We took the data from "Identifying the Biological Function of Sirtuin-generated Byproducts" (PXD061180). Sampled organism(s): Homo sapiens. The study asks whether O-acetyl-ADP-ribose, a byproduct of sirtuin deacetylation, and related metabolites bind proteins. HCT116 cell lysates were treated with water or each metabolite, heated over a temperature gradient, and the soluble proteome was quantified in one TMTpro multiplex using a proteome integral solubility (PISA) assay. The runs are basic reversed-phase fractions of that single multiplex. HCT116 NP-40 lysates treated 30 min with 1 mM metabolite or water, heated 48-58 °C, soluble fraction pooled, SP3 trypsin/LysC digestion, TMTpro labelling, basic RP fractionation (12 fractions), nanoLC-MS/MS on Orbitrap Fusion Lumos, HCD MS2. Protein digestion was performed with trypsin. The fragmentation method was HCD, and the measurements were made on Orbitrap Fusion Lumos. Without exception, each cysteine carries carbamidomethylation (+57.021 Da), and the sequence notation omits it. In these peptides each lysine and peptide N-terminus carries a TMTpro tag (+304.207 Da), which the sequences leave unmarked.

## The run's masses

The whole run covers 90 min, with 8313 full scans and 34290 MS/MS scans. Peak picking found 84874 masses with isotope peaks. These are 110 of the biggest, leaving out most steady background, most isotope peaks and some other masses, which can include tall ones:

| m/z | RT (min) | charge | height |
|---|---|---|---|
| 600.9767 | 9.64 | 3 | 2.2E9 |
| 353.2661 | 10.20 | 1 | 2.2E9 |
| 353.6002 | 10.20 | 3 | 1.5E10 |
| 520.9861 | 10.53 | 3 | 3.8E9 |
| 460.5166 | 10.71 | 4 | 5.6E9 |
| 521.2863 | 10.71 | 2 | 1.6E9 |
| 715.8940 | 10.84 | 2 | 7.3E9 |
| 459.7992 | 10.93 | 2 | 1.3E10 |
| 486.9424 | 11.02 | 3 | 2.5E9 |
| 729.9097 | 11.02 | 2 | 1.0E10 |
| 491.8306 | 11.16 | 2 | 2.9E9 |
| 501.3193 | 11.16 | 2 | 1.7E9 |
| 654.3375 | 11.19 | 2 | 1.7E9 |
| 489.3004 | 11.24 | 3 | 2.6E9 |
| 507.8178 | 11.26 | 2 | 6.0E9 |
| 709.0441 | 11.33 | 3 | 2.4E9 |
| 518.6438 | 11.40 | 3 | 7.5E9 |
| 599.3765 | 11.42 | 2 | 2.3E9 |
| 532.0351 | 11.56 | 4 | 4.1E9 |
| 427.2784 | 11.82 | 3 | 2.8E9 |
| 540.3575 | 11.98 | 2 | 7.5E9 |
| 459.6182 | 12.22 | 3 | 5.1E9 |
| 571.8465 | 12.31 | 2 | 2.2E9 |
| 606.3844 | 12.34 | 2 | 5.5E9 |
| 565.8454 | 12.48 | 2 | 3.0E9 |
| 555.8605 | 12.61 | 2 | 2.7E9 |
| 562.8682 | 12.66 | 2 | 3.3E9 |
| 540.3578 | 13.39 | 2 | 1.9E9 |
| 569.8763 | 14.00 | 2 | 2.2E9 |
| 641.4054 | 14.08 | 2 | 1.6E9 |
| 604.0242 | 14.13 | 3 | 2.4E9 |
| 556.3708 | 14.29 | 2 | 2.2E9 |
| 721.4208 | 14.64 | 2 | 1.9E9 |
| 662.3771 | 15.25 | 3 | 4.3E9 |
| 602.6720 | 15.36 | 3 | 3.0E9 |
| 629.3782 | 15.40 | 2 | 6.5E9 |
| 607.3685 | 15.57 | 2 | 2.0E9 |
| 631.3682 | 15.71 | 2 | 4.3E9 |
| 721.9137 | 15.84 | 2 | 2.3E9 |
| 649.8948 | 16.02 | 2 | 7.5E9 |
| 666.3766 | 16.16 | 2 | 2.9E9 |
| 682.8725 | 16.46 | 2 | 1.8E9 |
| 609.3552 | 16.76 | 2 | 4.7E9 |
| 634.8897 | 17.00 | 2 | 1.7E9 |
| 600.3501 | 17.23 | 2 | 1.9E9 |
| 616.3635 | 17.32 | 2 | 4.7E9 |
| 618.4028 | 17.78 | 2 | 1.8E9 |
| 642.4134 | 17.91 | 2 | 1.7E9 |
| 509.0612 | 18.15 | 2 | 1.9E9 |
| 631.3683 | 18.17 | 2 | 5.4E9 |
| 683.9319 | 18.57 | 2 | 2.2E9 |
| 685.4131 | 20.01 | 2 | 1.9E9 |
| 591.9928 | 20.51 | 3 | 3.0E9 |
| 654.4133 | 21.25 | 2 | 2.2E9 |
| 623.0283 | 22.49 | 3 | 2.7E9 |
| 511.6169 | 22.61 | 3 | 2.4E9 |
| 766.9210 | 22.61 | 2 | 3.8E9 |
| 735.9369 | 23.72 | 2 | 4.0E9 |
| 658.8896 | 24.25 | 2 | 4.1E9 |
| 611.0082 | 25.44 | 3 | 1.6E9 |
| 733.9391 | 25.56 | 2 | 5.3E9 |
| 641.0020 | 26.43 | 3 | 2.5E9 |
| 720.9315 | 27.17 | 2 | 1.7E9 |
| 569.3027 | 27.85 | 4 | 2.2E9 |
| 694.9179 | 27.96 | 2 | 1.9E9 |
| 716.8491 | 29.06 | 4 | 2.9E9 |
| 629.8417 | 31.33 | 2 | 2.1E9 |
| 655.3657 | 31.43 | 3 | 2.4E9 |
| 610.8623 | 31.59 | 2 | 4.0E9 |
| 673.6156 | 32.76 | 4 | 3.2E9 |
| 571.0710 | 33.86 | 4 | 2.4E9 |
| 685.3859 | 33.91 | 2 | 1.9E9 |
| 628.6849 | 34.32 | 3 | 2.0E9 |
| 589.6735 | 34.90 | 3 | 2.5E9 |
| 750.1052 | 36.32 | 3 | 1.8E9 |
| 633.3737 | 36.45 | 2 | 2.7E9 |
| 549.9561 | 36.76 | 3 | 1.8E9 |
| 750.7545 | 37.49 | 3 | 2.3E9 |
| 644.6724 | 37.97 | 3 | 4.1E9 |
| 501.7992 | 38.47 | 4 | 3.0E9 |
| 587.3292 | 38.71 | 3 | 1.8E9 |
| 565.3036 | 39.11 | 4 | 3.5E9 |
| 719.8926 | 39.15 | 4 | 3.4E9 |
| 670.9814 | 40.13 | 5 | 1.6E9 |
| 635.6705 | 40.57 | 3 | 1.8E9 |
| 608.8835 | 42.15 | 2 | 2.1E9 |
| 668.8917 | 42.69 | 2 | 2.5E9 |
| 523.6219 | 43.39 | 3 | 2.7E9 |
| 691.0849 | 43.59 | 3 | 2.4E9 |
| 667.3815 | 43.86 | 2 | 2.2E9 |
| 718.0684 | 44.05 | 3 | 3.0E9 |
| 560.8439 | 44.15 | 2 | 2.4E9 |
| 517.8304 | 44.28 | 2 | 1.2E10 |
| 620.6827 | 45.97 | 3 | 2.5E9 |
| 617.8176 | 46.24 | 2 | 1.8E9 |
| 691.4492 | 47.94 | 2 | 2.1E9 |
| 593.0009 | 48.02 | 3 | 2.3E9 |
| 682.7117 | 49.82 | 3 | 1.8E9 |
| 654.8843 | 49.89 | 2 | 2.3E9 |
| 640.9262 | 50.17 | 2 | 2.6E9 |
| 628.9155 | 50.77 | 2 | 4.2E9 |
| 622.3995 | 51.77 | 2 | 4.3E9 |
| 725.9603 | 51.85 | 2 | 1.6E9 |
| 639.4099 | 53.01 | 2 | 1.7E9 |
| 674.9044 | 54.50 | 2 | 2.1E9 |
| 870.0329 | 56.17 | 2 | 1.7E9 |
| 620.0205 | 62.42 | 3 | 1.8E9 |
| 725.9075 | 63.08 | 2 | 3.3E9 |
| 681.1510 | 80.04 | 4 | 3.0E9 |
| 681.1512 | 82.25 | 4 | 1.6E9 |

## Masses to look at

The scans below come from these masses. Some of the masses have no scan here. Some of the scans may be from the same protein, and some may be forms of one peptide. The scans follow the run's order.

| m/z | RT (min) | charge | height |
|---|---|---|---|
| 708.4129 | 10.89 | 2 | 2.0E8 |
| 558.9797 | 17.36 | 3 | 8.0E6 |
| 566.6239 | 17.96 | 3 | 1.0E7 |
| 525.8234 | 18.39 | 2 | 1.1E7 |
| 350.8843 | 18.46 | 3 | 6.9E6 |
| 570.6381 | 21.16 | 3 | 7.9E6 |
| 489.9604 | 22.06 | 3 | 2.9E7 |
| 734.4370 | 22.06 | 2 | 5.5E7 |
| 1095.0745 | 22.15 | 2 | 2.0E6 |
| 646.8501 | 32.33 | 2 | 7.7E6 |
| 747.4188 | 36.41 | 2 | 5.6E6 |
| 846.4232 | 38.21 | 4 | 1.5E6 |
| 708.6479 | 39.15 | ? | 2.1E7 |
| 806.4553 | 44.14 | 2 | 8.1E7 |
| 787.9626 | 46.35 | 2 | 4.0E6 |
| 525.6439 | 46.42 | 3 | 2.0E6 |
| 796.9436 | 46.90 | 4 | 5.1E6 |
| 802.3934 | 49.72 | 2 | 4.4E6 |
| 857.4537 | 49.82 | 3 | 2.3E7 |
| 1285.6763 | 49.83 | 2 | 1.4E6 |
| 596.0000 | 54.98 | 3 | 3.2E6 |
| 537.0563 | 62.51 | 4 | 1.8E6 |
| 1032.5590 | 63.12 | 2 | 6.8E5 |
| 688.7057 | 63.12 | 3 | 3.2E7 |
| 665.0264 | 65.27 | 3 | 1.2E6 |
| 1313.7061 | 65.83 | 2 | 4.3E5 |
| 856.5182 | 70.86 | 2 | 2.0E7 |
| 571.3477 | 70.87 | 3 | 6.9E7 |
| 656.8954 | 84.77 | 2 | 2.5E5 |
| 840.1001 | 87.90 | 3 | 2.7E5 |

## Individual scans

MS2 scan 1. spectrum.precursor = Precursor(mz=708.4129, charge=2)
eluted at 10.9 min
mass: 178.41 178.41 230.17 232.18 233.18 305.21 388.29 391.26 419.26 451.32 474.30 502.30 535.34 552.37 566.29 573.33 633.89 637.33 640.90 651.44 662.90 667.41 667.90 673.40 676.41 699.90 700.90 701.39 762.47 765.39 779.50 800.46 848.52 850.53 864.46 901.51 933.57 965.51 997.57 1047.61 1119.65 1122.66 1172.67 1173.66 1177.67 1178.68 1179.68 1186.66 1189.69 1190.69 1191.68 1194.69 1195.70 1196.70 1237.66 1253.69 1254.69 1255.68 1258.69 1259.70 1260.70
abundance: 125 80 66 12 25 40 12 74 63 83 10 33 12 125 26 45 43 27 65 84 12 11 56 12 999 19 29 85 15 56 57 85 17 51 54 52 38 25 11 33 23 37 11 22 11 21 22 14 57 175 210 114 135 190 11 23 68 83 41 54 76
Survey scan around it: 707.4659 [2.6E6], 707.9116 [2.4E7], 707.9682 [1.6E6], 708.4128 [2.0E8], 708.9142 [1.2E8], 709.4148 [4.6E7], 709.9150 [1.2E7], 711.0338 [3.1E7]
What it could be:
- NM[Oxidation]AQVTK, probability 0.99
From: Charged multivesicular body protein 1a (CHMP1A, Q9HD42)
Identified fragments: 676.41 [precursor-CH4SO(2+)], 552.37 [y2], 701.39 [b4-CH4SO], 800.46 [b5-CH4SO], 651.44 [y3], 451.32 [y1], 391.26 [a1], 419.26 [b1], 779.50 [y4], 765.39 [b4], 864.46 [b5], 901.51 [b6-CH4SO], 850.53 [y5], 573.33 [b3-CH4SO], 305.21 [cleaved tag], 933.57 [y6-CH4SO], 502.30 [b2-CH4SO], 637.33 [b3], 566.29 [b2], 965.51 [b6], 699.90 [precursor-NH3(2+)], 762.47 [y4-NH3], 535.34 [y2-NH3], 997.57 [y6]

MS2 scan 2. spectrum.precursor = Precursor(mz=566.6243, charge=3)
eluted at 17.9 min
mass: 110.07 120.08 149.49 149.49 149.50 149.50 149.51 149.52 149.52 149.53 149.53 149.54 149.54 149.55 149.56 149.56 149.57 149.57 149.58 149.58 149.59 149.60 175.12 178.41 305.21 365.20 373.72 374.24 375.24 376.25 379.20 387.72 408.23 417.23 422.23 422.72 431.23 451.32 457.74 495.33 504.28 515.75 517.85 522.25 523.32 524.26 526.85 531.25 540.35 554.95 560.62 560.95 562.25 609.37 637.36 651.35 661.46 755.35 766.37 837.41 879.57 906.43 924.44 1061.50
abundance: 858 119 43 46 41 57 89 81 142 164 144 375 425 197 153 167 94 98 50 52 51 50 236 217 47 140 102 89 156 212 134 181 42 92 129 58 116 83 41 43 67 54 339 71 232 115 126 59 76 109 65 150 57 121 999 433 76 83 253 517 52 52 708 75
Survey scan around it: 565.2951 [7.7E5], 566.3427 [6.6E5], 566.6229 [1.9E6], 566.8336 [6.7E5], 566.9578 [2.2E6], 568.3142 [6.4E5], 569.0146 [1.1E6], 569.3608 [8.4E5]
What it could be:
- AFNHSADFETVR, probability 0.99
From: Actin-related protein 2 (ACTR2, P61160)
Identified fragments: 637.36 [b3], 110.07 [immonium H], 924.44 [y8], 837.41 [y7], 651.35 [y5], 766.37 [y6], 175.12 [y1], 523.32 [b2], 376.25 [b1], 387.72 [b4(2+)], 375.24 [y3], 560.95 [precursor-NH3(3+)], 379.20 [b4-NH3(2+)], 422.23 [b5-H2O(2+)], 609.37 [a3], 120.08 [immonium F], 431.23 [b5(2+)], 524.26 [b7(2+)], 1061.50 [y9], 522.25 [y9-H2O(2+)], 504.28 [y4], 560.62 [precursor-H2O(3+)], 531.25 [y9(2+)], 422.72 [b5-NH3(2+)], 515.75 [b7-NH3(2+)], 906.43 [y8-H2O], 305.21 [cleaved tag], 495.33 [a2], 457.74 [b6-H2O(2+)]

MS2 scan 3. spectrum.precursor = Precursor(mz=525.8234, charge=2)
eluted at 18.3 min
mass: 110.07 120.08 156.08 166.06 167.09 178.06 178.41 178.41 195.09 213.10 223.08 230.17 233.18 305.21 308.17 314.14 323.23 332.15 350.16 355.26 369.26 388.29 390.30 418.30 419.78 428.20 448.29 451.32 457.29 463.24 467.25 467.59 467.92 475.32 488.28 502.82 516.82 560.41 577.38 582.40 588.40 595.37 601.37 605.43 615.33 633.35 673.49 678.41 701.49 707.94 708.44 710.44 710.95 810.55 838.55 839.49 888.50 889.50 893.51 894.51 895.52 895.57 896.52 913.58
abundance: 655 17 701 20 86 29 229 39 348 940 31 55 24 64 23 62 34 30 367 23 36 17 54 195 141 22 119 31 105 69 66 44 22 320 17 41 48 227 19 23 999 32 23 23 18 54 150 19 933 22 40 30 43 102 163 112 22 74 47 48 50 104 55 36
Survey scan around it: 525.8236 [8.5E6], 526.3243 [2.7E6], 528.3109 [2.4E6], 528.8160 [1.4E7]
What it could be:
- IGLIHGH, probability 0.99
From: Vacuolar protein sorting-associated protein 29 (VPS29, Q9UBQ0)
Identified fragments: 588.40 [b3], 213.10 [y2], 701.49 [b4], 156.08 [y1], 110.07 [immonium H], 350.16 [y3], 195.09 [y2-H2O], 475.32 [b2], 560.41 [a3], 418.30 [b1], 838.55 [b5], 673.49 [a4], 419.78 [b5(2+)], 448.29 [b6(2+)], 895.57 [b6], 810.55 [a5], 463.24 [y4], 305.21 [cleaved tag], 390.30 [a1], 633.35 [y6], 516.82 [precursor-H2O(2+)], 332.15 [y3-H2O], 308.17 [internal IHG]

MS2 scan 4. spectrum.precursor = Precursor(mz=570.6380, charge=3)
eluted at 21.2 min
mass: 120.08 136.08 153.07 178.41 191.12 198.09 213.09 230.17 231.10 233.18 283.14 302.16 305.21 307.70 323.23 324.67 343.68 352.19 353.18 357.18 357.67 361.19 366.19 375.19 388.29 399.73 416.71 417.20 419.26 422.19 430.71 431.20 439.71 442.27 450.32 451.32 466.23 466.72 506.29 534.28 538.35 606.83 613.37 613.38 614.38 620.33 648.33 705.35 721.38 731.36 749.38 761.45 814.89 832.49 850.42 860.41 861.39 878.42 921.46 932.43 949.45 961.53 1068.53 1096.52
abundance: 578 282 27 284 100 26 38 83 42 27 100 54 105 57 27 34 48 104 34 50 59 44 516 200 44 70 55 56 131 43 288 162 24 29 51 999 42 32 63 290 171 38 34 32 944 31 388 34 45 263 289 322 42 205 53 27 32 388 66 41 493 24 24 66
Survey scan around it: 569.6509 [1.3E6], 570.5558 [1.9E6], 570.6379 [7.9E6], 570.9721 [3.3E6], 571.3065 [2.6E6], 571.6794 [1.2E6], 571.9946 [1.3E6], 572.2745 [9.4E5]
What it could be:
- NDNTEAFYK, probability 0.99
From: DnaJ homolog subfamily C member 3 (DNAJC3, Q13217)
Identified fragments: 451.32 [y1], 614.38 [y2], 120.08 [immonium F], 949.45 [b6], 878.42 [b5], 648.33 [b3], 761.45 [y3], 534.28 [b2], 749.38 [b4], 136.08 [immonium Y], 731.36 [b4-H2O], 832.49 [y4], 419.26 [b1], 305.21 [cleaved tag], 921.46 [a6], 1096.52 [b7], 506.29 [a2], 307.70 [y2(2+)], 850.42 [a5], 721.38 [a4], 231.10 [internal TE], 932.43 [b6-NH3], 213.09 [internal TE-H2O], 861.39 [b5-NH3], 620.33 [a3], 860.41 [b5-H2O], 961.53 [y5], 1068.53 [a7]

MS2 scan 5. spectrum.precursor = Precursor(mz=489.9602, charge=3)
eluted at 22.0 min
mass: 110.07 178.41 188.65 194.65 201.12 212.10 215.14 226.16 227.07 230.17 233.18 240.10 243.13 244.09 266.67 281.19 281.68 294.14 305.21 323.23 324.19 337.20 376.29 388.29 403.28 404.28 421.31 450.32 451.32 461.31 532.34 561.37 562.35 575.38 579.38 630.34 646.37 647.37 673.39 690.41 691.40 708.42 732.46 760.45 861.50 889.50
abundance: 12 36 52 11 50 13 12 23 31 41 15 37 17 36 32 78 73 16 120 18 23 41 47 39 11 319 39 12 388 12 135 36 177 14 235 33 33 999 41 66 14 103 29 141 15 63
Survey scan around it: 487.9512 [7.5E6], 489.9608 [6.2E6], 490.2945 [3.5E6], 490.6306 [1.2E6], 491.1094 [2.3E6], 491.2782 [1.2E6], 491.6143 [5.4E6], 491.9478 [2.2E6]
What it could be:
- VQDLEQK, probability 0.99
From: Signal transducer and activator of transcription 3 (STAT3, P40763)
Identified fragments: 647.37 [b3], 451.32 [y1], 404.28 [b1], 579.38 [y2], 562.35 [y2-NH3], 760.45 [b4], 532.34 [b2], 305.21 [cleaved tag], 708.42 [y3], 281.68 [y2-NH3(2+)], 690.41 [y3-H2O], 889.50 [b5], 376.29 [a1], 561.37 [y2-H2O], 244.09 [internal QD], 630.34 [b3-NH3], 732.46 [a4], 226.16 [y1(2+)], 243.13 [internal LE], 861.50 [a5], 691.40 [y3-NH3], 215.14 [internal LE-CO]

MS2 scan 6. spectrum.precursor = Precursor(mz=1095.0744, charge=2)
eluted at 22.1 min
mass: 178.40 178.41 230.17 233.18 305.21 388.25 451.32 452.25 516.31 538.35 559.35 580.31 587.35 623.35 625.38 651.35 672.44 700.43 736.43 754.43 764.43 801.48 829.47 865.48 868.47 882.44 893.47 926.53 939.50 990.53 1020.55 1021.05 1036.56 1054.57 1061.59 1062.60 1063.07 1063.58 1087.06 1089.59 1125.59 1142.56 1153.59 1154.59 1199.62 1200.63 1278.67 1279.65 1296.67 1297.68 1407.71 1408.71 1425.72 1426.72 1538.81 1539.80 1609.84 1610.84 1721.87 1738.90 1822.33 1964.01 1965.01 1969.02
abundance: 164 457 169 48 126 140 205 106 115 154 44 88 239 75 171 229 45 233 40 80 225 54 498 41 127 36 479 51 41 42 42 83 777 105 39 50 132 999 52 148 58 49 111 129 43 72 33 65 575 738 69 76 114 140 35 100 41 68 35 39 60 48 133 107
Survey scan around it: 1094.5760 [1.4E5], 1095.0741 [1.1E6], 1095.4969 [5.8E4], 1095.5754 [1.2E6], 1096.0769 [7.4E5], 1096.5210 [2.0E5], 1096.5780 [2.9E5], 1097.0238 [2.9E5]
What it could be:
- M[Oxidation]QALEPYPANESSK, probability 0.99
From: mRNA cap guanine-N(7) methyltransferase (RNMT, O43148)
Identified fragments: 1036.56 [y7], 1297.68 [y9 M+1], 1296.67 [y9], 829.47 [b5-CH4SO], 893.47 [b5], 587.35 [b3-CH4SO], 700.43 [b4-CH4SO], 651.35 [b3], 764.43 [b4], 451.32 [y1], 625.38 [y3], 538.35 [y2], 1089.59 [b7-CH4SO], 1426.72 [y10 M+1], 1063.07 [precursor-CH4SO(2+)], 1154.59 [b7 M+1], 868.47 [y5], 305.21 [cleaved tag], 516.31 [b2-CH4SO], 1425.72 [y10], 1153.59 [b7], 452.25 [b1], 580.31 [b2], 754.43 [y4], 1408.71 [y10-H2O M+1], 623.35 [a3], 1407.71 [y10-H2O], 1610.84 [y12 M+1], 1279.65 [y9-NH3], 1125.59 [a7], 926.53 [b6-CH4SO], 1199.62 [y8], 990.53 [b6], 865.48 [a5], 1609.84 [y12], 939.50 [y6], 736.43 [a4], 1538.81 [y11], 1278.67 [y9-H2O]

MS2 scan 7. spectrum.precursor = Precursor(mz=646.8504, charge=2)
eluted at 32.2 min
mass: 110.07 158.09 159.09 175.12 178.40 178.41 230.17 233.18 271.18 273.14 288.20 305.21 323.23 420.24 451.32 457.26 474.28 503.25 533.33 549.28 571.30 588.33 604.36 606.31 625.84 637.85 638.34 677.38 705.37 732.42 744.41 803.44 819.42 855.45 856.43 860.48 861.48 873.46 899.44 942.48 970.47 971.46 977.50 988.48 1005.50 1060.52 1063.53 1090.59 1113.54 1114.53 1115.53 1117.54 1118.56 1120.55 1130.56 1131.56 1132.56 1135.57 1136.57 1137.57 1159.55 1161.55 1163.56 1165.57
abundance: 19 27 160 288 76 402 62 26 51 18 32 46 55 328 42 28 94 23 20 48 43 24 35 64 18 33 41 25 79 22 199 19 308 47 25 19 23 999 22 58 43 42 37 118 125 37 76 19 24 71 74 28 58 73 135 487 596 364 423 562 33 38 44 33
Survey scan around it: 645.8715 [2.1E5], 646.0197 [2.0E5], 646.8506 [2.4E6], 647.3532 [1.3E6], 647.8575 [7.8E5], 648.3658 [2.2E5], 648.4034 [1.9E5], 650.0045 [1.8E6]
What it could be:
- N[Deamidated]EGVNWLR, probability 0.99
From: Charged multivesicular body protein 1a (CHMP1A, Q9HD42)
Identified fragments: 873.46 [y7], 420.24 [b1], 819.42 [b5], 175.12 [y1], 744.41 [y6], 159.09 [immonium W], 1005.50 [b6], 474.28 [y3], 705.37 [b4], 606.31 [b3], 271.18 [y2-NH3], 549.28 [b2], 855.45 [y7-H2O], 305.21 [cleaved tag], 571.30 [y4-NH3], 638.34 [precursor-NH3(2+)], 977.50 [a6], 637.85 [precursor-H2O(2+)], 288.20 [y2], 457.26 [y3-NH3], 158.09 [y1-NH3], 677.38 [a4], 856.43 [y7-NH3], 588.33 [y4]

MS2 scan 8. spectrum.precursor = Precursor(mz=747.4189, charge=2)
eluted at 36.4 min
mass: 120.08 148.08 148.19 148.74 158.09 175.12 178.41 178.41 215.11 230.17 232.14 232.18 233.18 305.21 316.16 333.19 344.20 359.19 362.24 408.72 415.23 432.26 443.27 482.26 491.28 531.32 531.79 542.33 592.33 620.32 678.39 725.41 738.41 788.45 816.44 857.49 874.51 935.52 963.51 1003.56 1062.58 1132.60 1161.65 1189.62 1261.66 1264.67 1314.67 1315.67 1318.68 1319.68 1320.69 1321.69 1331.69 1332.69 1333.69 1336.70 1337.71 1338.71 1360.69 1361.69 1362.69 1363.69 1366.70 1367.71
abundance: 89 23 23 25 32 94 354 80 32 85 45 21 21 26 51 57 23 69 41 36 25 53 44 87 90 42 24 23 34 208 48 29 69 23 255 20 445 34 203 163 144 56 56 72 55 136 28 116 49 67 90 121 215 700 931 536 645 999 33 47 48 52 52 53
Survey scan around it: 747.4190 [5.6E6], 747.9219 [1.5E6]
What it could be:
- GEEPVFVVTGR, probability 0.99
From: RNA-binding protein MEX3B (MEX3B, Q6ZN04)
Identified fragments: 874.51 [y8], 816.44 [b5], 620.32 [b3], 963.51 [b6], 1003.56 [y9], 1062.58 [b7], 175.12 [y1], 491.28 [b2], 120.08 [immonium F], 738.41 [precursor-H2O(2+)], 333.19 [y3], 1132.60 [y10], 1161.65 [b8], 432.26 [y4], 316.16 [y3-NH3], 678.39 [y6], 232.14 [y2], 443.27 [internal PVFV], 531.32 [y5], 362.24 [b1], 592.33 [a3], 935.52 [a6], 215.11 [y2-NH3], 158.09 [y1-NH3], 305.21 [cleaved tag], 415.23 [y4-NH3], 344.20 [internal PVF], 542.33 [internal PVFVV], 788.45 [a5], 857.49 [y8-NH3]

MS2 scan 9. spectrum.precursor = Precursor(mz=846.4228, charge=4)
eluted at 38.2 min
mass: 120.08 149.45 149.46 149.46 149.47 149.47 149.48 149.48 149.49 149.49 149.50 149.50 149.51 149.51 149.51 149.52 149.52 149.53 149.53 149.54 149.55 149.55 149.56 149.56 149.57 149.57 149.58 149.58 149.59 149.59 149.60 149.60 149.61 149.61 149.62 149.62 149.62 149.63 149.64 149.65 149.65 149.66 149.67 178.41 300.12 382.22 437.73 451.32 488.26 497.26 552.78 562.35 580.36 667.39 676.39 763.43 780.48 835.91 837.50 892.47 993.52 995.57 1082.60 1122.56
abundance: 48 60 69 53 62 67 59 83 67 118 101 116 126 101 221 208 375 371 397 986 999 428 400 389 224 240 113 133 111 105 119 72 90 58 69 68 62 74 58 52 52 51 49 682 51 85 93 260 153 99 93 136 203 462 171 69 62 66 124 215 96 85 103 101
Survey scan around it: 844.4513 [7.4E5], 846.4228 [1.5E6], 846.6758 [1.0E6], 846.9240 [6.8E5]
What it could be:
- ASVNSETESSFNINENTTASGTGLSEK, probability 0.99
From: mRNA cap guanine-N(7) methyltransferase (RNMT, O43148)
Identified fragments: 667.39 [y3], 451.32 [y1], 892.47 [b6], 580.36 [y2], 676.39 [b4], 562.35 [b3], 837.50 [y5], 1082.60 [y8], 1122.56 [b8], 993.52 [b7], 995.57 [y7], 763.43 [b5], 780.48 [y4], 120.08 [immonium F]

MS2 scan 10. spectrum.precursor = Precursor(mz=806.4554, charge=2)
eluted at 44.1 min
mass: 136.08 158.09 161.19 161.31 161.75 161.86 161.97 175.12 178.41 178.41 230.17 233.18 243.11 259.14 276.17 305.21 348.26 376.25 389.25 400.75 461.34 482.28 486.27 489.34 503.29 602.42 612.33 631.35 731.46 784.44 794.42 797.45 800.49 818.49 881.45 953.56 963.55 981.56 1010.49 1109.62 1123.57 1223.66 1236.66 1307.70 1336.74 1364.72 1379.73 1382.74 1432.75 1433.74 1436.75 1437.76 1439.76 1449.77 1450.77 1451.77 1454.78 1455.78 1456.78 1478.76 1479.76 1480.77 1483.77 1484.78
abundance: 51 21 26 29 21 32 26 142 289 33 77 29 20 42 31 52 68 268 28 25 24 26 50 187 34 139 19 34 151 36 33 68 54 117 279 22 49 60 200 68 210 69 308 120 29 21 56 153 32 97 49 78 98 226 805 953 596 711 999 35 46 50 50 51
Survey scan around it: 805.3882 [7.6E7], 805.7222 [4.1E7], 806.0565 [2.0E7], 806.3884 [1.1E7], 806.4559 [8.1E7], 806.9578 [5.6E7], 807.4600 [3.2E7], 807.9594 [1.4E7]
What it could be:
- ALIESYQNLTR, probability 0.99
From: Abl interactor 1 (ABI1, Q8IZP0)
Identified fragments: 1236.66 [y10], 881.45 [y7], 376.25 [b1], 1123.57 [y9], 1010.49 [y8], 489.34 [b2], 731.46 [b4], 175.12 [y1], 602.42 [b3], 818.49 [b5], 1223.66 [b8], 797.45 [precursor-H2O(2+)], 348.26 [a1], 1109.62 [b7], 981.56 [b6], 800.49 [b5-H2O], 305.21 [cleaved tag], 136.08 [immonium Y], 486.27 [y4-NH3], 963.55 [b6-H2O], 259.14 [y2-NH3], 503.29 [y4], 631.35 [y5], 794.42 [y6], 276.17 [y2], 1336.74 [b9], 389.25 [y3], 461.34 [a2], 953.56 [a6], 158.09 [y1-NH3]

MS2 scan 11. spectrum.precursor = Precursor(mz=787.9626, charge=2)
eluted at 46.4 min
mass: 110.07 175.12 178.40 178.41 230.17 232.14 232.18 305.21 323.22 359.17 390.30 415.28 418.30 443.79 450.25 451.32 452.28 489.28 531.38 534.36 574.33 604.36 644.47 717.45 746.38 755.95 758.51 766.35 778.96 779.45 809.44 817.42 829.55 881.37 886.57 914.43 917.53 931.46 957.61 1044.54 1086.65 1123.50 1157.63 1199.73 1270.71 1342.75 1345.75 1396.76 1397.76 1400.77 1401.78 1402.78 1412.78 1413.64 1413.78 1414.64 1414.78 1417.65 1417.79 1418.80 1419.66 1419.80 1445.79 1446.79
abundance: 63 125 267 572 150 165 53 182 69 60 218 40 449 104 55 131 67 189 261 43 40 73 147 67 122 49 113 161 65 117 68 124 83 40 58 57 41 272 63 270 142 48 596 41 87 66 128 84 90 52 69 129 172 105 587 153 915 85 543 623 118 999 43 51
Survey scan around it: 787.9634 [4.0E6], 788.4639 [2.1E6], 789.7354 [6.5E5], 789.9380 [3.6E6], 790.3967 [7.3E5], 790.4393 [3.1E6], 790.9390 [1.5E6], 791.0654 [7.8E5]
What it could be:
- ILLNAGAEINSR, probability 0.99
From: Ankyrin repeat and KH domain-containing protein 1 (ANKHD1, Q8IWZ3) (or a close relative)
Identified fragments: 1157.63 [y11], 418.30 [b1], 931.46 [y9], 1044.54 [y10], 531.38 [b2], 390.30 [a1], 489.28 [y4], 305.21 [cleaved tag], 644.47 [b3], 1086.65 [b8], 175.12 [y1], 817.42 [y8], 746.38 [y7], 779.45 [precursor-NH3(2+)], 758.51 [b4], 829.55 [b5], 778.96 [precursor-H2O(2+)], 957.61 [b7], 359.17 [y3-NH3], 886.57 [b6], 914.43 [y9-NH3], 1199.73 [b9]

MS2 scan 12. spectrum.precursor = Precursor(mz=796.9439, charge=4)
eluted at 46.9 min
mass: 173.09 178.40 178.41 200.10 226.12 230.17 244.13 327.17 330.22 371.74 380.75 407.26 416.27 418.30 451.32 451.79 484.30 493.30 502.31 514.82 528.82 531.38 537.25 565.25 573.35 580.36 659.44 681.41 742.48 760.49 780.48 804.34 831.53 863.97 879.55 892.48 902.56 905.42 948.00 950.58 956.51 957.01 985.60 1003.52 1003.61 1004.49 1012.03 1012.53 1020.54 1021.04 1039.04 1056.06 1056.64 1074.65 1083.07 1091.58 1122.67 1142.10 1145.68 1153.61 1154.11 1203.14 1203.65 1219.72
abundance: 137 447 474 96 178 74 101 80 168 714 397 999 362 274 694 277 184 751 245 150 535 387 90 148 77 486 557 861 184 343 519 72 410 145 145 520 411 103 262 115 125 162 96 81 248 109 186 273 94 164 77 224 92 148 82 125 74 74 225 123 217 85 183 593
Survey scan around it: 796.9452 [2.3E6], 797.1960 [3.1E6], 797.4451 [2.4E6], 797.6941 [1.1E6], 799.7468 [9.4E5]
What it could be:
- LLQTAATAAQQGGQANHPTAAVVTEK, probability 0.99
From: Signal transducer and activator of transcription 3 (STAT3, P40763)
Identified fragments: 681.41 [y3], 451.32 [y1], 1219.72 [y9], 659.44 [b3], 892.48 [y15(2+)], 780.48 [y4], 580.36 [y2], 902.56 [b6], 831.53 [b5], 531.38 [b2], 760.49 [b4], 418.30 [b1], 1012.53 [y17-NH3(2+) M+1], 948.00 [y16-NH3(2+)], 1003.61 [b7], 502.31 [y7-H2O(2+)], 1145.68 [b9], 1056.06 [y18(2+)], 1154.11 [b21(2+) M+1], 1012.03 [y17-NH3(2+)], 742.48 [b4-H2O], 1203.65 [b22(2+) M+1], 226.12 [internal TAA-H2O], 1021.04 [y17(2+) M+1], 957.01 [y16(2+) M+1], 1074.65 [b8], 863.97 [y14(2+)], 879.55 [y5], 173.09 [internal TA], 956.51 [y16(2+)], 1091.58 [y19(2+)], 1153.61 [b21(2+)], 950.58 [y6], 244.13 [internal TAA], 200.10 [internal AQ], 985.60 [b7-H2O], 1020.54 [y17(2+)], 1056.64 [b8-H2O], 1203.14 [b22(2+)], 1083.07 [y19-NH3(2+)], 1142.10 [y20(2+)], 1122.67 [y8]

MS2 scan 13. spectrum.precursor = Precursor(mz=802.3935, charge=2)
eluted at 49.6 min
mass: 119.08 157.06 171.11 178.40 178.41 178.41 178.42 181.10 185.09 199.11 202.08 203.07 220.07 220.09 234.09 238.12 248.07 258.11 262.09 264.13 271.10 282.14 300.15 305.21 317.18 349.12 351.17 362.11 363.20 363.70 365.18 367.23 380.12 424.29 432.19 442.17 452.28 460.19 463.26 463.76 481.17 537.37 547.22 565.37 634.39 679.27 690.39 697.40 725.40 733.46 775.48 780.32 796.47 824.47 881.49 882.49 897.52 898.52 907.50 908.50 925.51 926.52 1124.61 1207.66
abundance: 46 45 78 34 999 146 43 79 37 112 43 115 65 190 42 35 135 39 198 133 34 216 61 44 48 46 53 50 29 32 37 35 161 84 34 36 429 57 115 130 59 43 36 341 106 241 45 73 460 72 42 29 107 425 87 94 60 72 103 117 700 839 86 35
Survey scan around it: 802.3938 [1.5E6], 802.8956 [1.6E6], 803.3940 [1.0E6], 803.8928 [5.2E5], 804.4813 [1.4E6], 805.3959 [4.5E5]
What it could be:
- FICVTPTTCSN, probability 0.99
From: Signal transducer and activator of transcription 3 (STAT3, P40763)
Identified fragments: 925.51 [b5], 725.40 [b3], 452.28 [b1], 824.47 [b4], 565.37 [b2], 679.27 [y6], 282.14 [internal TPT-H2O], 262.09 [internal TC], 220.09 [y2], 380.12 [y3], 248.07 [internal CS], 908.50 [b5-H2O M+1], 203.07 [y2-NH3], 199.11 [internal TP], 796.47 [a4], 907.50 [b5-H2O], 424.29 [a1], 181.10 [internal TP-H2O], 171.11 [internal TP-CO], 697.40 [a3], 220.07 [internal CS-CO], 300.15 [internal TPT], 897.52 [a5], 481.17 [y4], 460.19 [internal PTTC], 362.11 [y3-H2O], 349.12 [internal TCS], 305.21 [cleaved tag], 202.08 [y2-H2O], 537.37 [a2], 234.09 [internal TC-CO], 547.22 [internal PTTCS], 780.32 [y7]

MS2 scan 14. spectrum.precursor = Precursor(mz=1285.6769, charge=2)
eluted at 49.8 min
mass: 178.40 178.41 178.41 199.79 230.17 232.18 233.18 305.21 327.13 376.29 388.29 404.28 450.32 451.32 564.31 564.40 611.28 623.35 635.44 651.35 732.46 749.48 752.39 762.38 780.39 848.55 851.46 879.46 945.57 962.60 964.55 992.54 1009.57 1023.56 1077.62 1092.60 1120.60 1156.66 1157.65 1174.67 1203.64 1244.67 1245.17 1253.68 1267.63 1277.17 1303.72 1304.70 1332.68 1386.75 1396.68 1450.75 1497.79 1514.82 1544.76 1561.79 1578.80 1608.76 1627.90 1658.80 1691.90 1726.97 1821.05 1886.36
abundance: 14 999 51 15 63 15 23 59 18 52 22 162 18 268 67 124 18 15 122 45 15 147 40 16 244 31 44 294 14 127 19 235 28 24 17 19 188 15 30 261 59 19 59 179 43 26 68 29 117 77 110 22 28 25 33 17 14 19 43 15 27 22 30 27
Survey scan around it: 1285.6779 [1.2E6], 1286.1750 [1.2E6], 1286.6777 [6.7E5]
What it could be:
- VCSEVLQM[Oxidation]EPDNVNALK, probability 0.99
From: DnaJ homolog subfamily C member 3 (DNAJC3, Q13217)
Identified fragments: 879.46 [b5], 451.32 [y1], 1174.67 [y8], 780.39 [b4], 992.54 [b6], 1120.60 [b7], 1253.68 [precursor-CH4SO(2+)], 404.28 [b1], 749.48 [y4], 962.60 [y6], 564.40 [y2], 635.44 [y3], 1332.68 [b9-CH4SO], 1396.68 [b9], 1386.75 [y10-CH4SO], 1303.72 [y9], 564.31 [b2], 305.21 [cleaved tag], 1203.64 [b8-CH4SO], 376.29 [a1], 651.35 [b3], 851.46 [a5], 1267.63 [b8], 1627.90 [y12-CH4SO], 752.39 [a4], 1544.76 [b11-CH4SO], 848.55 [y5], 1157.65 [y8-NH3], 1691.90 [y12], 1277.17 [precursor-NH3(2+)], 1514.82 [y11-CH4SO], 1450.75 [y10], 1726.97 [y13-CH4SO], 1092.60 [a7], 964.55 [a6], 1608.76 [b11], 611.28 [internal PDNVNA], 327.13 [internal PDN], 1077.62 [y7], 1561.79 [y11-NH3], 762.38 [b4-H2O], 732.46 [y4-NH3], 1658.80 [b12-CH4SO], 623.35 [a3], 1156.66 [y8-H2O], 945.57 [y6-NH3], 1578.80 [y11]

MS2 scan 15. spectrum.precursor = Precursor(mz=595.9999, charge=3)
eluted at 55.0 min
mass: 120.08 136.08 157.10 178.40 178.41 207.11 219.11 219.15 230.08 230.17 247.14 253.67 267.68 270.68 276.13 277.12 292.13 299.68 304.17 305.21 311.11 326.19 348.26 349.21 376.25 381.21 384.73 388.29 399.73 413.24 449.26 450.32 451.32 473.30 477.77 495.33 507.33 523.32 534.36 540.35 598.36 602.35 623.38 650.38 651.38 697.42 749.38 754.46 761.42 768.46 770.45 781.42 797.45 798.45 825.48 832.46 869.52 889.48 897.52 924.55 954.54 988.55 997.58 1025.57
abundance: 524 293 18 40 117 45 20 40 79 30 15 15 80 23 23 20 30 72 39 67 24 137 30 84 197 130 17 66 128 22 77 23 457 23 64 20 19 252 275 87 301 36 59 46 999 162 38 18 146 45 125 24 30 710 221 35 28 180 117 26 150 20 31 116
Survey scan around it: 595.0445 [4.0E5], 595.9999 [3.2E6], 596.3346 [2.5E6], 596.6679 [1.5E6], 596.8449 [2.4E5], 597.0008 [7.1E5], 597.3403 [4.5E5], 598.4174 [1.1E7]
What it could be:
- AFQFVGAYM[Oxidation]K, probability 0.99
From: Peroxisomal acyl-coenzyme A oxidase 1 (ACOX1, Q15067)
Identified fragments: 651.38 [b3], 798.45 [b4], 120.08 [immonium F], 451.32 [y1], 598.36 [y2], 136.08 [immonium Y], 534.36 [y2-CH4SO], 523.32 [b2], 825.48 [y5-CH4SO], 376.25 [b1], 889.48 [y5], 697.42 [y3-CH4SO], 954.54 [b6], 761.42 [y3], 381.21 [y3(2+)], 770.45 [a4], 897.52 [b5], 1025.57 [b7], 349.21 [y3-CH4SO(2+)], 267.68 [y2-CH4SO(2+)], 299.68 [y2(2+)], 305.21 [cleaved tag], 623.38 [a3], 768.46 [y4-CH4SO], 219.15 [internal FV-CO], 304.17 [internal FVG], 832.46 [y4], 997.58 [a7], 348.26 [a1], 292.13 [internal GAY], 869.52 [a5], 924.55 [y6-CH4SO], 781.42 [b4-NH3], 311.11 [internal YM[Oxidation]], 276.13 [internal FQ], 988.55 [y6], 495.33 [a2], 157.10 [internal VG], 247.14 [internal FV]

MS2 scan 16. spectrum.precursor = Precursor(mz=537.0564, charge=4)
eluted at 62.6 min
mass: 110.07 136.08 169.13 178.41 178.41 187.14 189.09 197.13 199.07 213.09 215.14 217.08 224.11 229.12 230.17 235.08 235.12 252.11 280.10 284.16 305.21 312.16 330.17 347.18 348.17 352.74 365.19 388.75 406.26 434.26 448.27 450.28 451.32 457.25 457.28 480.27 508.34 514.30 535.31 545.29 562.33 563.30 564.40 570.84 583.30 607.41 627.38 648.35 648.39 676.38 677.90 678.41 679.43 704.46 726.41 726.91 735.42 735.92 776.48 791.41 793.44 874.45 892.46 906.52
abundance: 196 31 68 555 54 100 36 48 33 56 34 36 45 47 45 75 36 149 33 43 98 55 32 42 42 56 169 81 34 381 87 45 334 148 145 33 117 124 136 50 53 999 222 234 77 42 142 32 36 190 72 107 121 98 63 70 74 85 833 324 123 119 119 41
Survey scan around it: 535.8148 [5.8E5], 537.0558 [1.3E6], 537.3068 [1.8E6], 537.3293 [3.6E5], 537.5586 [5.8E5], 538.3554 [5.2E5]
What it could be:
- EELDTLLNHPDIK, probability 0.99
From: ADP-ribosylation factor-like protein 6 (ARL6, Q9H0F7)
Identified fragments: 563.30 [b2], 776.48 [y4], 434.26 [b1], 451.32 [y1], 791.41 [b4], 570.84 [y7(2+)], 564.40 [y2], 110.07 [immonium H], 676.38 [b3], 365.19 [internal LNH], 252.11 [internal NH], 457.28 [y5(2+)], 627.38 [y8(2+)], 535.31 [a2], 514.30 [y6(2+)], 679.43 [y3], 892.46 [b5], 874.45 [b5-H2O], 678.41 [y9(2+) M+1], 187.14 [internal TL-CO], 305.21 [cleaved tag], 448.27 [y5-H2O(2+)], 735.92 [y10(2+) M+1], 388.75 [y4(2+)], 735.42 [y10(2+)], 677.90 [y9(2+)], 726.91 [y10-H2O(2+) M+1], 726.41 [y10-H2O(2+)], 213.09 [internal PD], 312.16 [internal LDT-H2O], 562.33 [y7-NH3(2+)], 545.29 [b2-H2O], 197.13 [internal TL-H2O], 229.12 [internal LD], 224.11 [internal NH-CO], 217.08 [internal DT], 648.39 [a3], 189.09 [internal DT-CO], 235.12 [internal HP], 406.26 [a1], 215.14 [internal TL], 199.07 [internal DT-H2O], 330.17 [internal LDT]

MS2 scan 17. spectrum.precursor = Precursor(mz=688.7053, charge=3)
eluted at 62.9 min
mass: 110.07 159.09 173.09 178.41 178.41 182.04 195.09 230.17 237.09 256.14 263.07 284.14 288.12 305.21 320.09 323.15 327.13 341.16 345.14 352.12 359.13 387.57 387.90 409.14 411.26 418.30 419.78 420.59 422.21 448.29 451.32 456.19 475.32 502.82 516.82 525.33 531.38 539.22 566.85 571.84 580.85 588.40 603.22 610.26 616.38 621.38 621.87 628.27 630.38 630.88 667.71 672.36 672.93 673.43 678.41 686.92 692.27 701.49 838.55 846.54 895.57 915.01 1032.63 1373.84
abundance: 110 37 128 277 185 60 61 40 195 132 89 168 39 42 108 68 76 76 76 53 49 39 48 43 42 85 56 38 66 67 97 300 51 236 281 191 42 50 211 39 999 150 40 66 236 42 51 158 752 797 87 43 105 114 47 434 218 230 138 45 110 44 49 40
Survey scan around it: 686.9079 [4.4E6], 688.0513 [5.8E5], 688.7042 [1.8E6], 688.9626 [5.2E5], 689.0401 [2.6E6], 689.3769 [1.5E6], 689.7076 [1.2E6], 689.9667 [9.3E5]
Against scan 3, this peptide measures about 1013.46 Da heavier. Shared peaks include scan 3's b1, b2, b3, b4, b5, b5(2+), b6 and b6(2+).
What it could be:
- IGLIHGHQVIPWGDM[Oxidation]A, probability 0.99
From: Vacuolar protein sorting-associated protein 29 (VPS29, Q9UBQ0)
Identified fragments: 580.85 [b8(2+)], 630.88 [b9(2+) M+1], 630.38 [b9(2+)], 686.92 [b10(2+)], 456.19 [internal PWGD], 516.82 [b7(2+)], 701.49 [b4], 692.27 [y6], 237.09 [y2], 284.14 [internal PW], 628.27 [y6-CH4SO], 588.40 [b3], 838.55 [b5], 256.14 [internal PW-CO], 173.09 [y2-CH4SO], 110.07 [immonium H], 895.57 [b6], 320.09 [internal GDM[Oxidation]], 263.07 [internal DM[Oxidation]], 418.30 [b1], 341.16 [internal PWG], 345.14 [y4-CH4SO], 323.15 [internal GHQ], 448.29 [b6(2+)], 422.21 [internal GHQV], 195.09 [internal HG], 419.78 [b5(2+)], 352.12 [y3], 475.32 [b2], 621.87 [b9-NH3(2+)], 1032.63 [b7], 359.13 [internal WGD], 678.41 [b10-NH3(2+)], 409.14 [y4], 621.38 [b9-H2O(2+)], 305.21 [cleaved tag], 603.22 [internal PWGDM[Oxidation]], 288.12 [y3-CH4SO], 571.84 [b8-H2O(2+)], 159.09 [immonium W]

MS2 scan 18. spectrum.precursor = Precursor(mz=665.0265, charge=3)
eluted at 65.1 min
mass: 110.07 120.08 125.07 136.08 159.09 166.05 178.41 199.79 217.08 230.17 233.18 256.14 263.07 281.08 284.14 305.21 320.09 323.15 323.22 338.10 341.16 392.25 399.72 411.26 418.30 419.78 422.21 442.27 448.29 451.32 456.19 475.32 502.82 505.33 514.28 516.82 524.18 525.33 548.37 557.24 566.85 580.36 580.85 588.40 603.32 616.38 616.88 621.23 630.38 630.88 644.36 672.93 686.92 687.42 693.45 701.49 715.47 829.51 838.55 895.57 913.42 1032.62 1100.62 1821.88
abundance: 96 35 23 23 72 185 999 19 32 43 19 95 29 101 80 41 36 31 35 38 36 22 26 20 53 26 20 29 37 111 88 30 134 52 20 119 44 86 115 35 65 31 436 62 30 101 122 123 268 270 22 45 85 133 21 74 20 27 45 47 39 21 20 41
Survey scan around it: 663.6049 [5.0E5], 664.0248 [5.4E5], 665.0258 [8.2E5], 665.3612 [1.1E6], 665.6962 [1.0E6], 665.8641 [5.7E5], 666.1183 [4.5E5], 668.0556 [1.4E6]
Against scan 17, the neutral mass is about 71.04 Da lighter. Shared peaks include scan 17's b5(2+), b6, b6(2+), b7, b7(2+), b8(2+), b9(2+) and b10(2+). Moved by the same mass: that scan's y2 to 166.05 (y1 here), y3 to 281.08 (y2 here), y4 to 338.10 (y3 here), y6 to 621.23 (y5 here).
What it could be:
- IGLIHGHQVIPWGDM[Oxidation], probability 0.99
From: Vacuolar protein sorting-associated protein 29 (VPS29, Q9UBQ0)
Identified fragments: 580.85 [b8(2+)], 630.88 [b9(2+) M+1], 630.38 [b9(2+)], 166.05 [y1], 687.42 [b10(2+) M+1], 621.23 [y5], 516.82 [b7(2+)], 281.08 [y2], 110.07 [immonium H], 456.19 [internal PWGD], 686.92 [b10(2+)], 701.49 [b4], 159.09 [immonium W], 588.40 [b3], 418.30 [b1], 895.57 [b6], 838.55 [b5], 524.18 [y4], 305.21 [cleaved tag], 338.10 [y3], 448.29 [b6(2+)], 341.16 [internal PWG], 320.09 [y3-H2O], 557.24 [y5-CH4SO], 217.08 [y2-CH4SO], 323.15 [internal GHQ], 475.32 [b2], 263.07 [y2-H2O], 419.78 [b5(2+)], 1032.62 [b7], 422.21 [internal GHQV]

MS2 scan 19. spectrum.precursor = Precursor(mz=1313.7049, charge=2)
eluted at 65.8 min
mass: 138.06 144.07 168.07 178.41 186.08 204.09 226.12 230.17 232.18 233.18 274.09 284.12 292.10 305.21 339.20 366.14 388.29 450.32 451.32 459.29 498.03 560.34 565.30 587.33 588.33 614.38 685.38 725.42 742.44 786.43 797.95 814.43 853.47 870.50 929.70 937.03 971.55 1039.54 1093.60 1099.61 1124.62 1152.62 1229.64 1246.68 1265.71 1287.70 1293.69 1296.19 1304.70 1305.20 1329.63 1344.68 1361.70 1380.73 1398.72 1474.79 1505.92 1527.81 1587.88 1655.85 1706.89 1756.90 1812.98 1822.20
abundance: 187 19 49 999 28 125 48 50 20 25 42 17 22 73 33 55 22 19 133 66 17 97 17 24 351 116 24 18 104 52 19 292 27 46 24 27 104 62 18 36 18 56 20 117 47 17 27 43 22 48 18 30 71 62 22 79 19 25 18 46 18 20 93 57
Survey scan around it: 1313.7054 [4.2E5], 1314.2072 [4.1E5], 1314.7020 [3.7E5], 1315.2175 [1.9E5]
What it could be:
- PGEPEPQILDFQTQQYK, probability 0.99
From: Peroxisomal acyl-coenzyme A oxidase 1 (ACOX1, Q15067)
Identified fragments: 588.33 [b3], 814.43 [b5], 451.32 [y1], 1246.68 [y7], 614.38 [y2], 742.44 [y3], 971.55 [y5], 560.34 [a3], 1812.98 [y12], 1474.79 [y9], 305.21 [cleaved tag], 1361.70 [y8], 459.29 [b2], 1039.54 [b7], 1380.73 [b10], 1152.62 [b8], 786.43 [a5], 226.12 [internal PQ], 1305.20 [precursor-NH3(2+)], 1265.71 [b9], 870.50 [y4], 1655.85 [b12], 1099.61 [y6], 339.20 [internal PQI], 1344.68 [y8-NH3], 853.47 [y4-NH3], 1527.81 [b11], 685.38 [b4], 1304.70 [precursor-H2O(2+)], 1229.64 [y7-NH3], 1756.90 [b13], 1124.62 [a8], 725.42 [y3-NH3], 1587.88 [y10], 284.12 [internal GEP], 565.30 [internal PEPQI]

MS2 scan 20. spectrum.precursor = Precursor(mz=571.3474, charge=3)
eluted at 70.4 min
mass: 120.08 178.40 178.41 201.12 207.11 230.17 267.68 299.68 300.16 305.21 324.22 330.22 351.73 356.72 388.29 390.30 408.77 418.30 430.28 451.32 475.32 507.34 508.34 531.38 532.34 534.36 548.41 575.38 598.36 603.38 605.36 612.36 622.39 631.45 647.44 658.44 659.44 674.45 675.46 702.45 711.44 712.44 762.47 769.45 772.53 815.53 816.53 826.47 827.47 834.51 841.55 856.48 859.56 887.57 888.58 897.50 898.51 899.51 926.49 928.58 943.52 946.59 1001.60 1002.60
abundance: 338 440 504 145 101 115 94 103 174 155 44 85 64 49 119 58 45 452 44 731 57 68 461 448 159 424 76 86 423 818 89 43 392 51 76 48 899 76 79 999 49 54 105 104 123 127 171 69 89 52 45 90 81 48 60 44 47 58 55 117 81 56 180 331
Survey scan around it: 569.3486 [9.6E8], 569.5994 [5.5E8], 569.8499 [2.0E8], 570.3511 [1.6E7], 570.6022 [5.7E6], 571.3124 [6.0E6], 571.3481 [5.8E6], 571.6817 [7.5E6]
What it could be:
- LGGAVLADIM[Oxidation]K, probability 0.99
From: Actin-related protein 2 (ACTR2, P61160)
Identified fragments: 702.45 [b5], 603.38 [b4], 451.32 [y1], 418.30 [b1], 534.36 [y2-CH4SO], 598.36 [y2], 1001.60 [b8], 300.16 [internal LAD], 532.34 [b3], 305.21 [cleaved tag], 815.53 [b6], 762.47 [y4-CH4SO], 299.68 [y2(2+)], 267.68 [y2-CH4SO(2+)], 575.38 [a4], 674.45 [a5], 647.44 [y3-CH4SO], 826.47 [y4], 390.30 [a1], 475.32 [b2], 946.59 [y6-CH4SO], 711.44 [y3], 898.51 [y5 M+1], 897.50 [y5]

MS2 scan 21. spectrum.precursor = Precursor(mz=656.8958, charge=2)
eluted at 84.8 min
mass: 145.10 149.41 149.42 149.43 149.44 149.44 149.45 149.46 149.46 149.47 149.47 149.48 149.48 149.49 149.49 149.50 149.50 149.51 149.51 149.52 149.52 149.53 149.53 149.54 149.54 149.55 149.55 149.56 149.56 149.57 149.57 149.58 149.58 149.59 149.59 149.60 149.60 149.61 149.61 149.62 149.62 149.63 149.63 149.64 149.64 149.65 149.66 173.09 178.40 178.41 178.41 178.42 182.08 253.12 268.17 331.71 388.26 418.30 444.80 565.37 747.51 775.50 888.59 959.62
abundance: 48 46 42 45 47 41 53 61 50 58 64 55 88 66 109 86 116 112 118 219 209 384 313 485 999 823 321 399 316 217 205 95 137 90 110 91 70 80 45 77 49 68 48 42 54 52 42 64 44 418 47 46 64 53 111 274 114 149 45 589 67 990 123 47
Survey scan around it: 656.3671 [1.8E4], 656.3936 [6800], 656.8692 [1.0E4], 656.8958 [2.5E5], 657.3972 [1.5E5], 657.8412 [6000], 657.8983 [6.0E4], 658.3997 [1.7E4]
What it could be:
- LFPLLATAY, probability 0.99
From: Peroxisomal acyl-coenzyme A oxidase 1 (ACOX1, Q15067)
Identified fragments: 775.50 [b4], 565.37 [b2], 418.30 [b1], 888.59 [b5], 747.51 [a4], 182.08 [y1], 253.12 [y2], 959.62 [b6]

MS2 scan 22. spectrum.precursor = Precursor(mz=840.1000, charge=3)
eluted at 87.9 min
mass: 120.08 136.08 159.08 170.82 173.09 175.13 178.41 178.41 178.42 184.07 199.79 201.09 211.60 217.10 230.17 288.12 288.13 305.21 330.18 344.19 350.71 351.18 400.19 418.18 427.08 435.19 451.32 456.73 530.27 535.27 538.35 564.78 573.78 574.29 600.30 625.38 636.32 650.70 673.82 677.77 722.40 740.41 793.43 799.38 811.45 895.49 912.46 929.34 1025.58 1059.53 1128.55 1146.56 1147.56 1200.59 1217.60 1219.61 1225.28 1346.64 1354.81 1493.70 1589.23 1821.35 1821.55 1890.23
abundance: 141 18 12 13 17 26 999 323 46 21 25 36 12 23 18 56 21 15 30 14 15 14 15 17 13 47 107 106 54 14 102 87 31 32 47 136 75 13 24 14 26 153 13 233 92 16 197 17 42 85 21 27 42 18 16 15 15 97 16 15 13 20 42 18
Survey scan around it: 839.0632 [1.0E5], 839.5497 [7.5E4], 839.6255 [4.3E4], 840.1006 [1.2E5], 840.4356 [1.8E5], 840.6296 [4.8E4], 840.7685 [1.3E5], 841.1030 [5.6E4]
What it could be:
- DSEYIFSAEFITADSSK, probability 0.99
From: mRNA cap guanine-N(7) methyltransferase (RNMT, O43148)
Identified fragments: 799.38 [b4], 912.46 [b5], 740.41 [y4], 120.08 [immonium F], 625.38 [y3], 451.32 [y1], 538.35 [y2], 1346.64 [b9], 811.45 [y5], 1059.53 [b6], 636.32 [b3], 288.12 [internal SAE], 435.19 [internal FSAE], 1025.58 [y7], 1146.56 [b7], 722.40 [y4-H2O], 1128.55 [b7-H2O], 136.08 [immonium Y], 1217.60 [b8], 1493.70 [b10], 305.21 [cleaved tag], 793.43 [y5-H2O]

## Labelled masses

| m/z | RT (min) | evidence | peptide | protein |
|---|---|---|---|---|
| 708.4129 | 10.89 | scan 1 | NM[Oxidation]AQVTK | CHMP1A |
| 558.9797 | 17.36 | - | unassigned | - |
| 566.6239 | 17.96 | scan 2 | AFNHSADFETVR | ACTR2 |
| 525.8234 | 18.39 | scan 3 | IGLIHGH | VPS29 |
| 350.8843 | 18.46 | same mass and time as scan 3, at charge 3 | IGLIHGH | VPS29 |
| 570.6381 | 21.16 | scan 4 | NDNTEAFYK | DNAJC3 |
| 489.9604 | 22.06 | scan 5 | VQDLEQK | STAT3 |
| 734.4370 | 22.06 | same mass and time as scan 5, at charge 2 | VQDLEQK | STAT3 |
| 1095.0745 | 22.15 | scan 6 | M[Oxidation]QALEPYPANESSK | RNMT |
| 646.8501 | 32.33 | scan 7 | N[Deamidated]EGVNWLR | CHMP1A |
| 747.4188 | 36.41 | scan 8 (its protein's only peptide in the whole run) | GEEPVFVVTGR | MEX3B (rests on one peptide) |
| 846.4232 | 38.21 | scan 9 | ASVNSETESSFNINENTTASGTGLSEK | RNMT |
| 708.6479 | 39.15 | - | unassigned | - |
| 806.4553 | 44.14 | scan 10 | ALIESYQNLTR | ABI1 |
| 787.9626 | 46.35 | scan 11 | ILLNAGAEINSR | ANKHD1 (or a close relative) |
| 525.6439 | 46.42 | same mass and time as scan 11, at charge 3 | ILLNAGAEINSR | ANKHD1 (or a close relative) |
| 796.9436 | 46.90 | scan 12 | LLQTAATAAQQGGQANHPTAAVVTEK | STAT3 |
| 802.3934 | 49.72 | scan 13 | FICVTPTTCSN | STAT3 |
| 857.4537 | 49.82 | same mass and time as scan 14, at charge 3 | VCSEVLQM[Oxidation]EPDNVNALK | DNAJC3 |
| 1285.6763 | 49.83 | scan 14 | VCSEVLQM[Oxidation]EPDNVNALK | DNAJC3 |
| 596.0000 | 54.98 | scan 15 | AFQFVGAYM[Oxidation]K | ACOX1 |
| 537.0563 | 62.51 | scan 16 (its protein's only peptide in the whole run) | EELDTLLNHPDIK | ARL6 (rests on one peptide) |
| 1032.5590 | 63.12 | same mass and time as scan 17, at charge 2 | IGLIHGHQVIPWGDM[Oxidation]A | VPS29 |
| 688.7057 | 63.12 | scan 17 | IGLIHGHQVIPWGDM[Oxidation]A | VPS29 |
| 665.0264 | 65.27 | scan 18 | IGLIHGHQVIPWGDM[Oxidation] | VPS29 |
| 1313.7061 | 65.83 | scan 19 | PGEPEPQILDFQTQQYK | ACOX1 |
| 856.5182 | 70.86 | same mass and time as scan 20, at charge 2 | LGGAVLADIM[Oxidation]K | ACTR2 |
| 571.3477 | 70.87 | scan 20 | LGGAVLADIM[Oxidation]K | ACTR2 |
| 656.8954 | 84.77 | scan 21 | LFPLLATAY | ACOX1 |
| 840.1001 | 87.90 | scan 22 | DSEYIFSAEFITADSSK | RNMT |

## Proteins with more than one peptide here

- Scans 1 and 7: 2 peptides of Charged multivesicular body protein 1a (CHMP1A, Q9HD42). These scans cover residues 57-64 and 88-94 of its 196 residues.
- Scans 2 and 20: 2 peptides of Actin-related protein 2 (ACTR2, P61160). These scans cover residues 203-214 and 356-366 of its 394 residues.
- Scans 3, 17 and 18: 3 peptides of Vacuolar protein sorting-associated protein 29 (VPS29, Q9UBQ0). These scans cover residues 82-97 of its 182 residues.
- Scans 4 and 14: 2 peptides of DnaJ homolog subfamily C member 3 (DNAJC3, Q13217). These scans cover residues 219-227 and 328-344 of its 504 residues.
- Scans 5, 12 and 13: 3 peptides of Signal transducer and activator of transcription 3 (STAT3, P40763). These scans cover residues 115-140, 155-161 and 710-720 of its 770 residues.
- Scans 6, 9 and 22: 3 peptides of mRNA cap guanine-N(7) methyltransferase (RNMT, O43148). These scans cover residues 20-46, 248-264 and 415-428 of its 476 residues.
- Scans 15, 19 and 21: 3 peptides of Peroxisomal acyl-coenzyme A oxidase 1 (ACOX1, Q15067). These scans cover residues 314-349 of its 660 residues.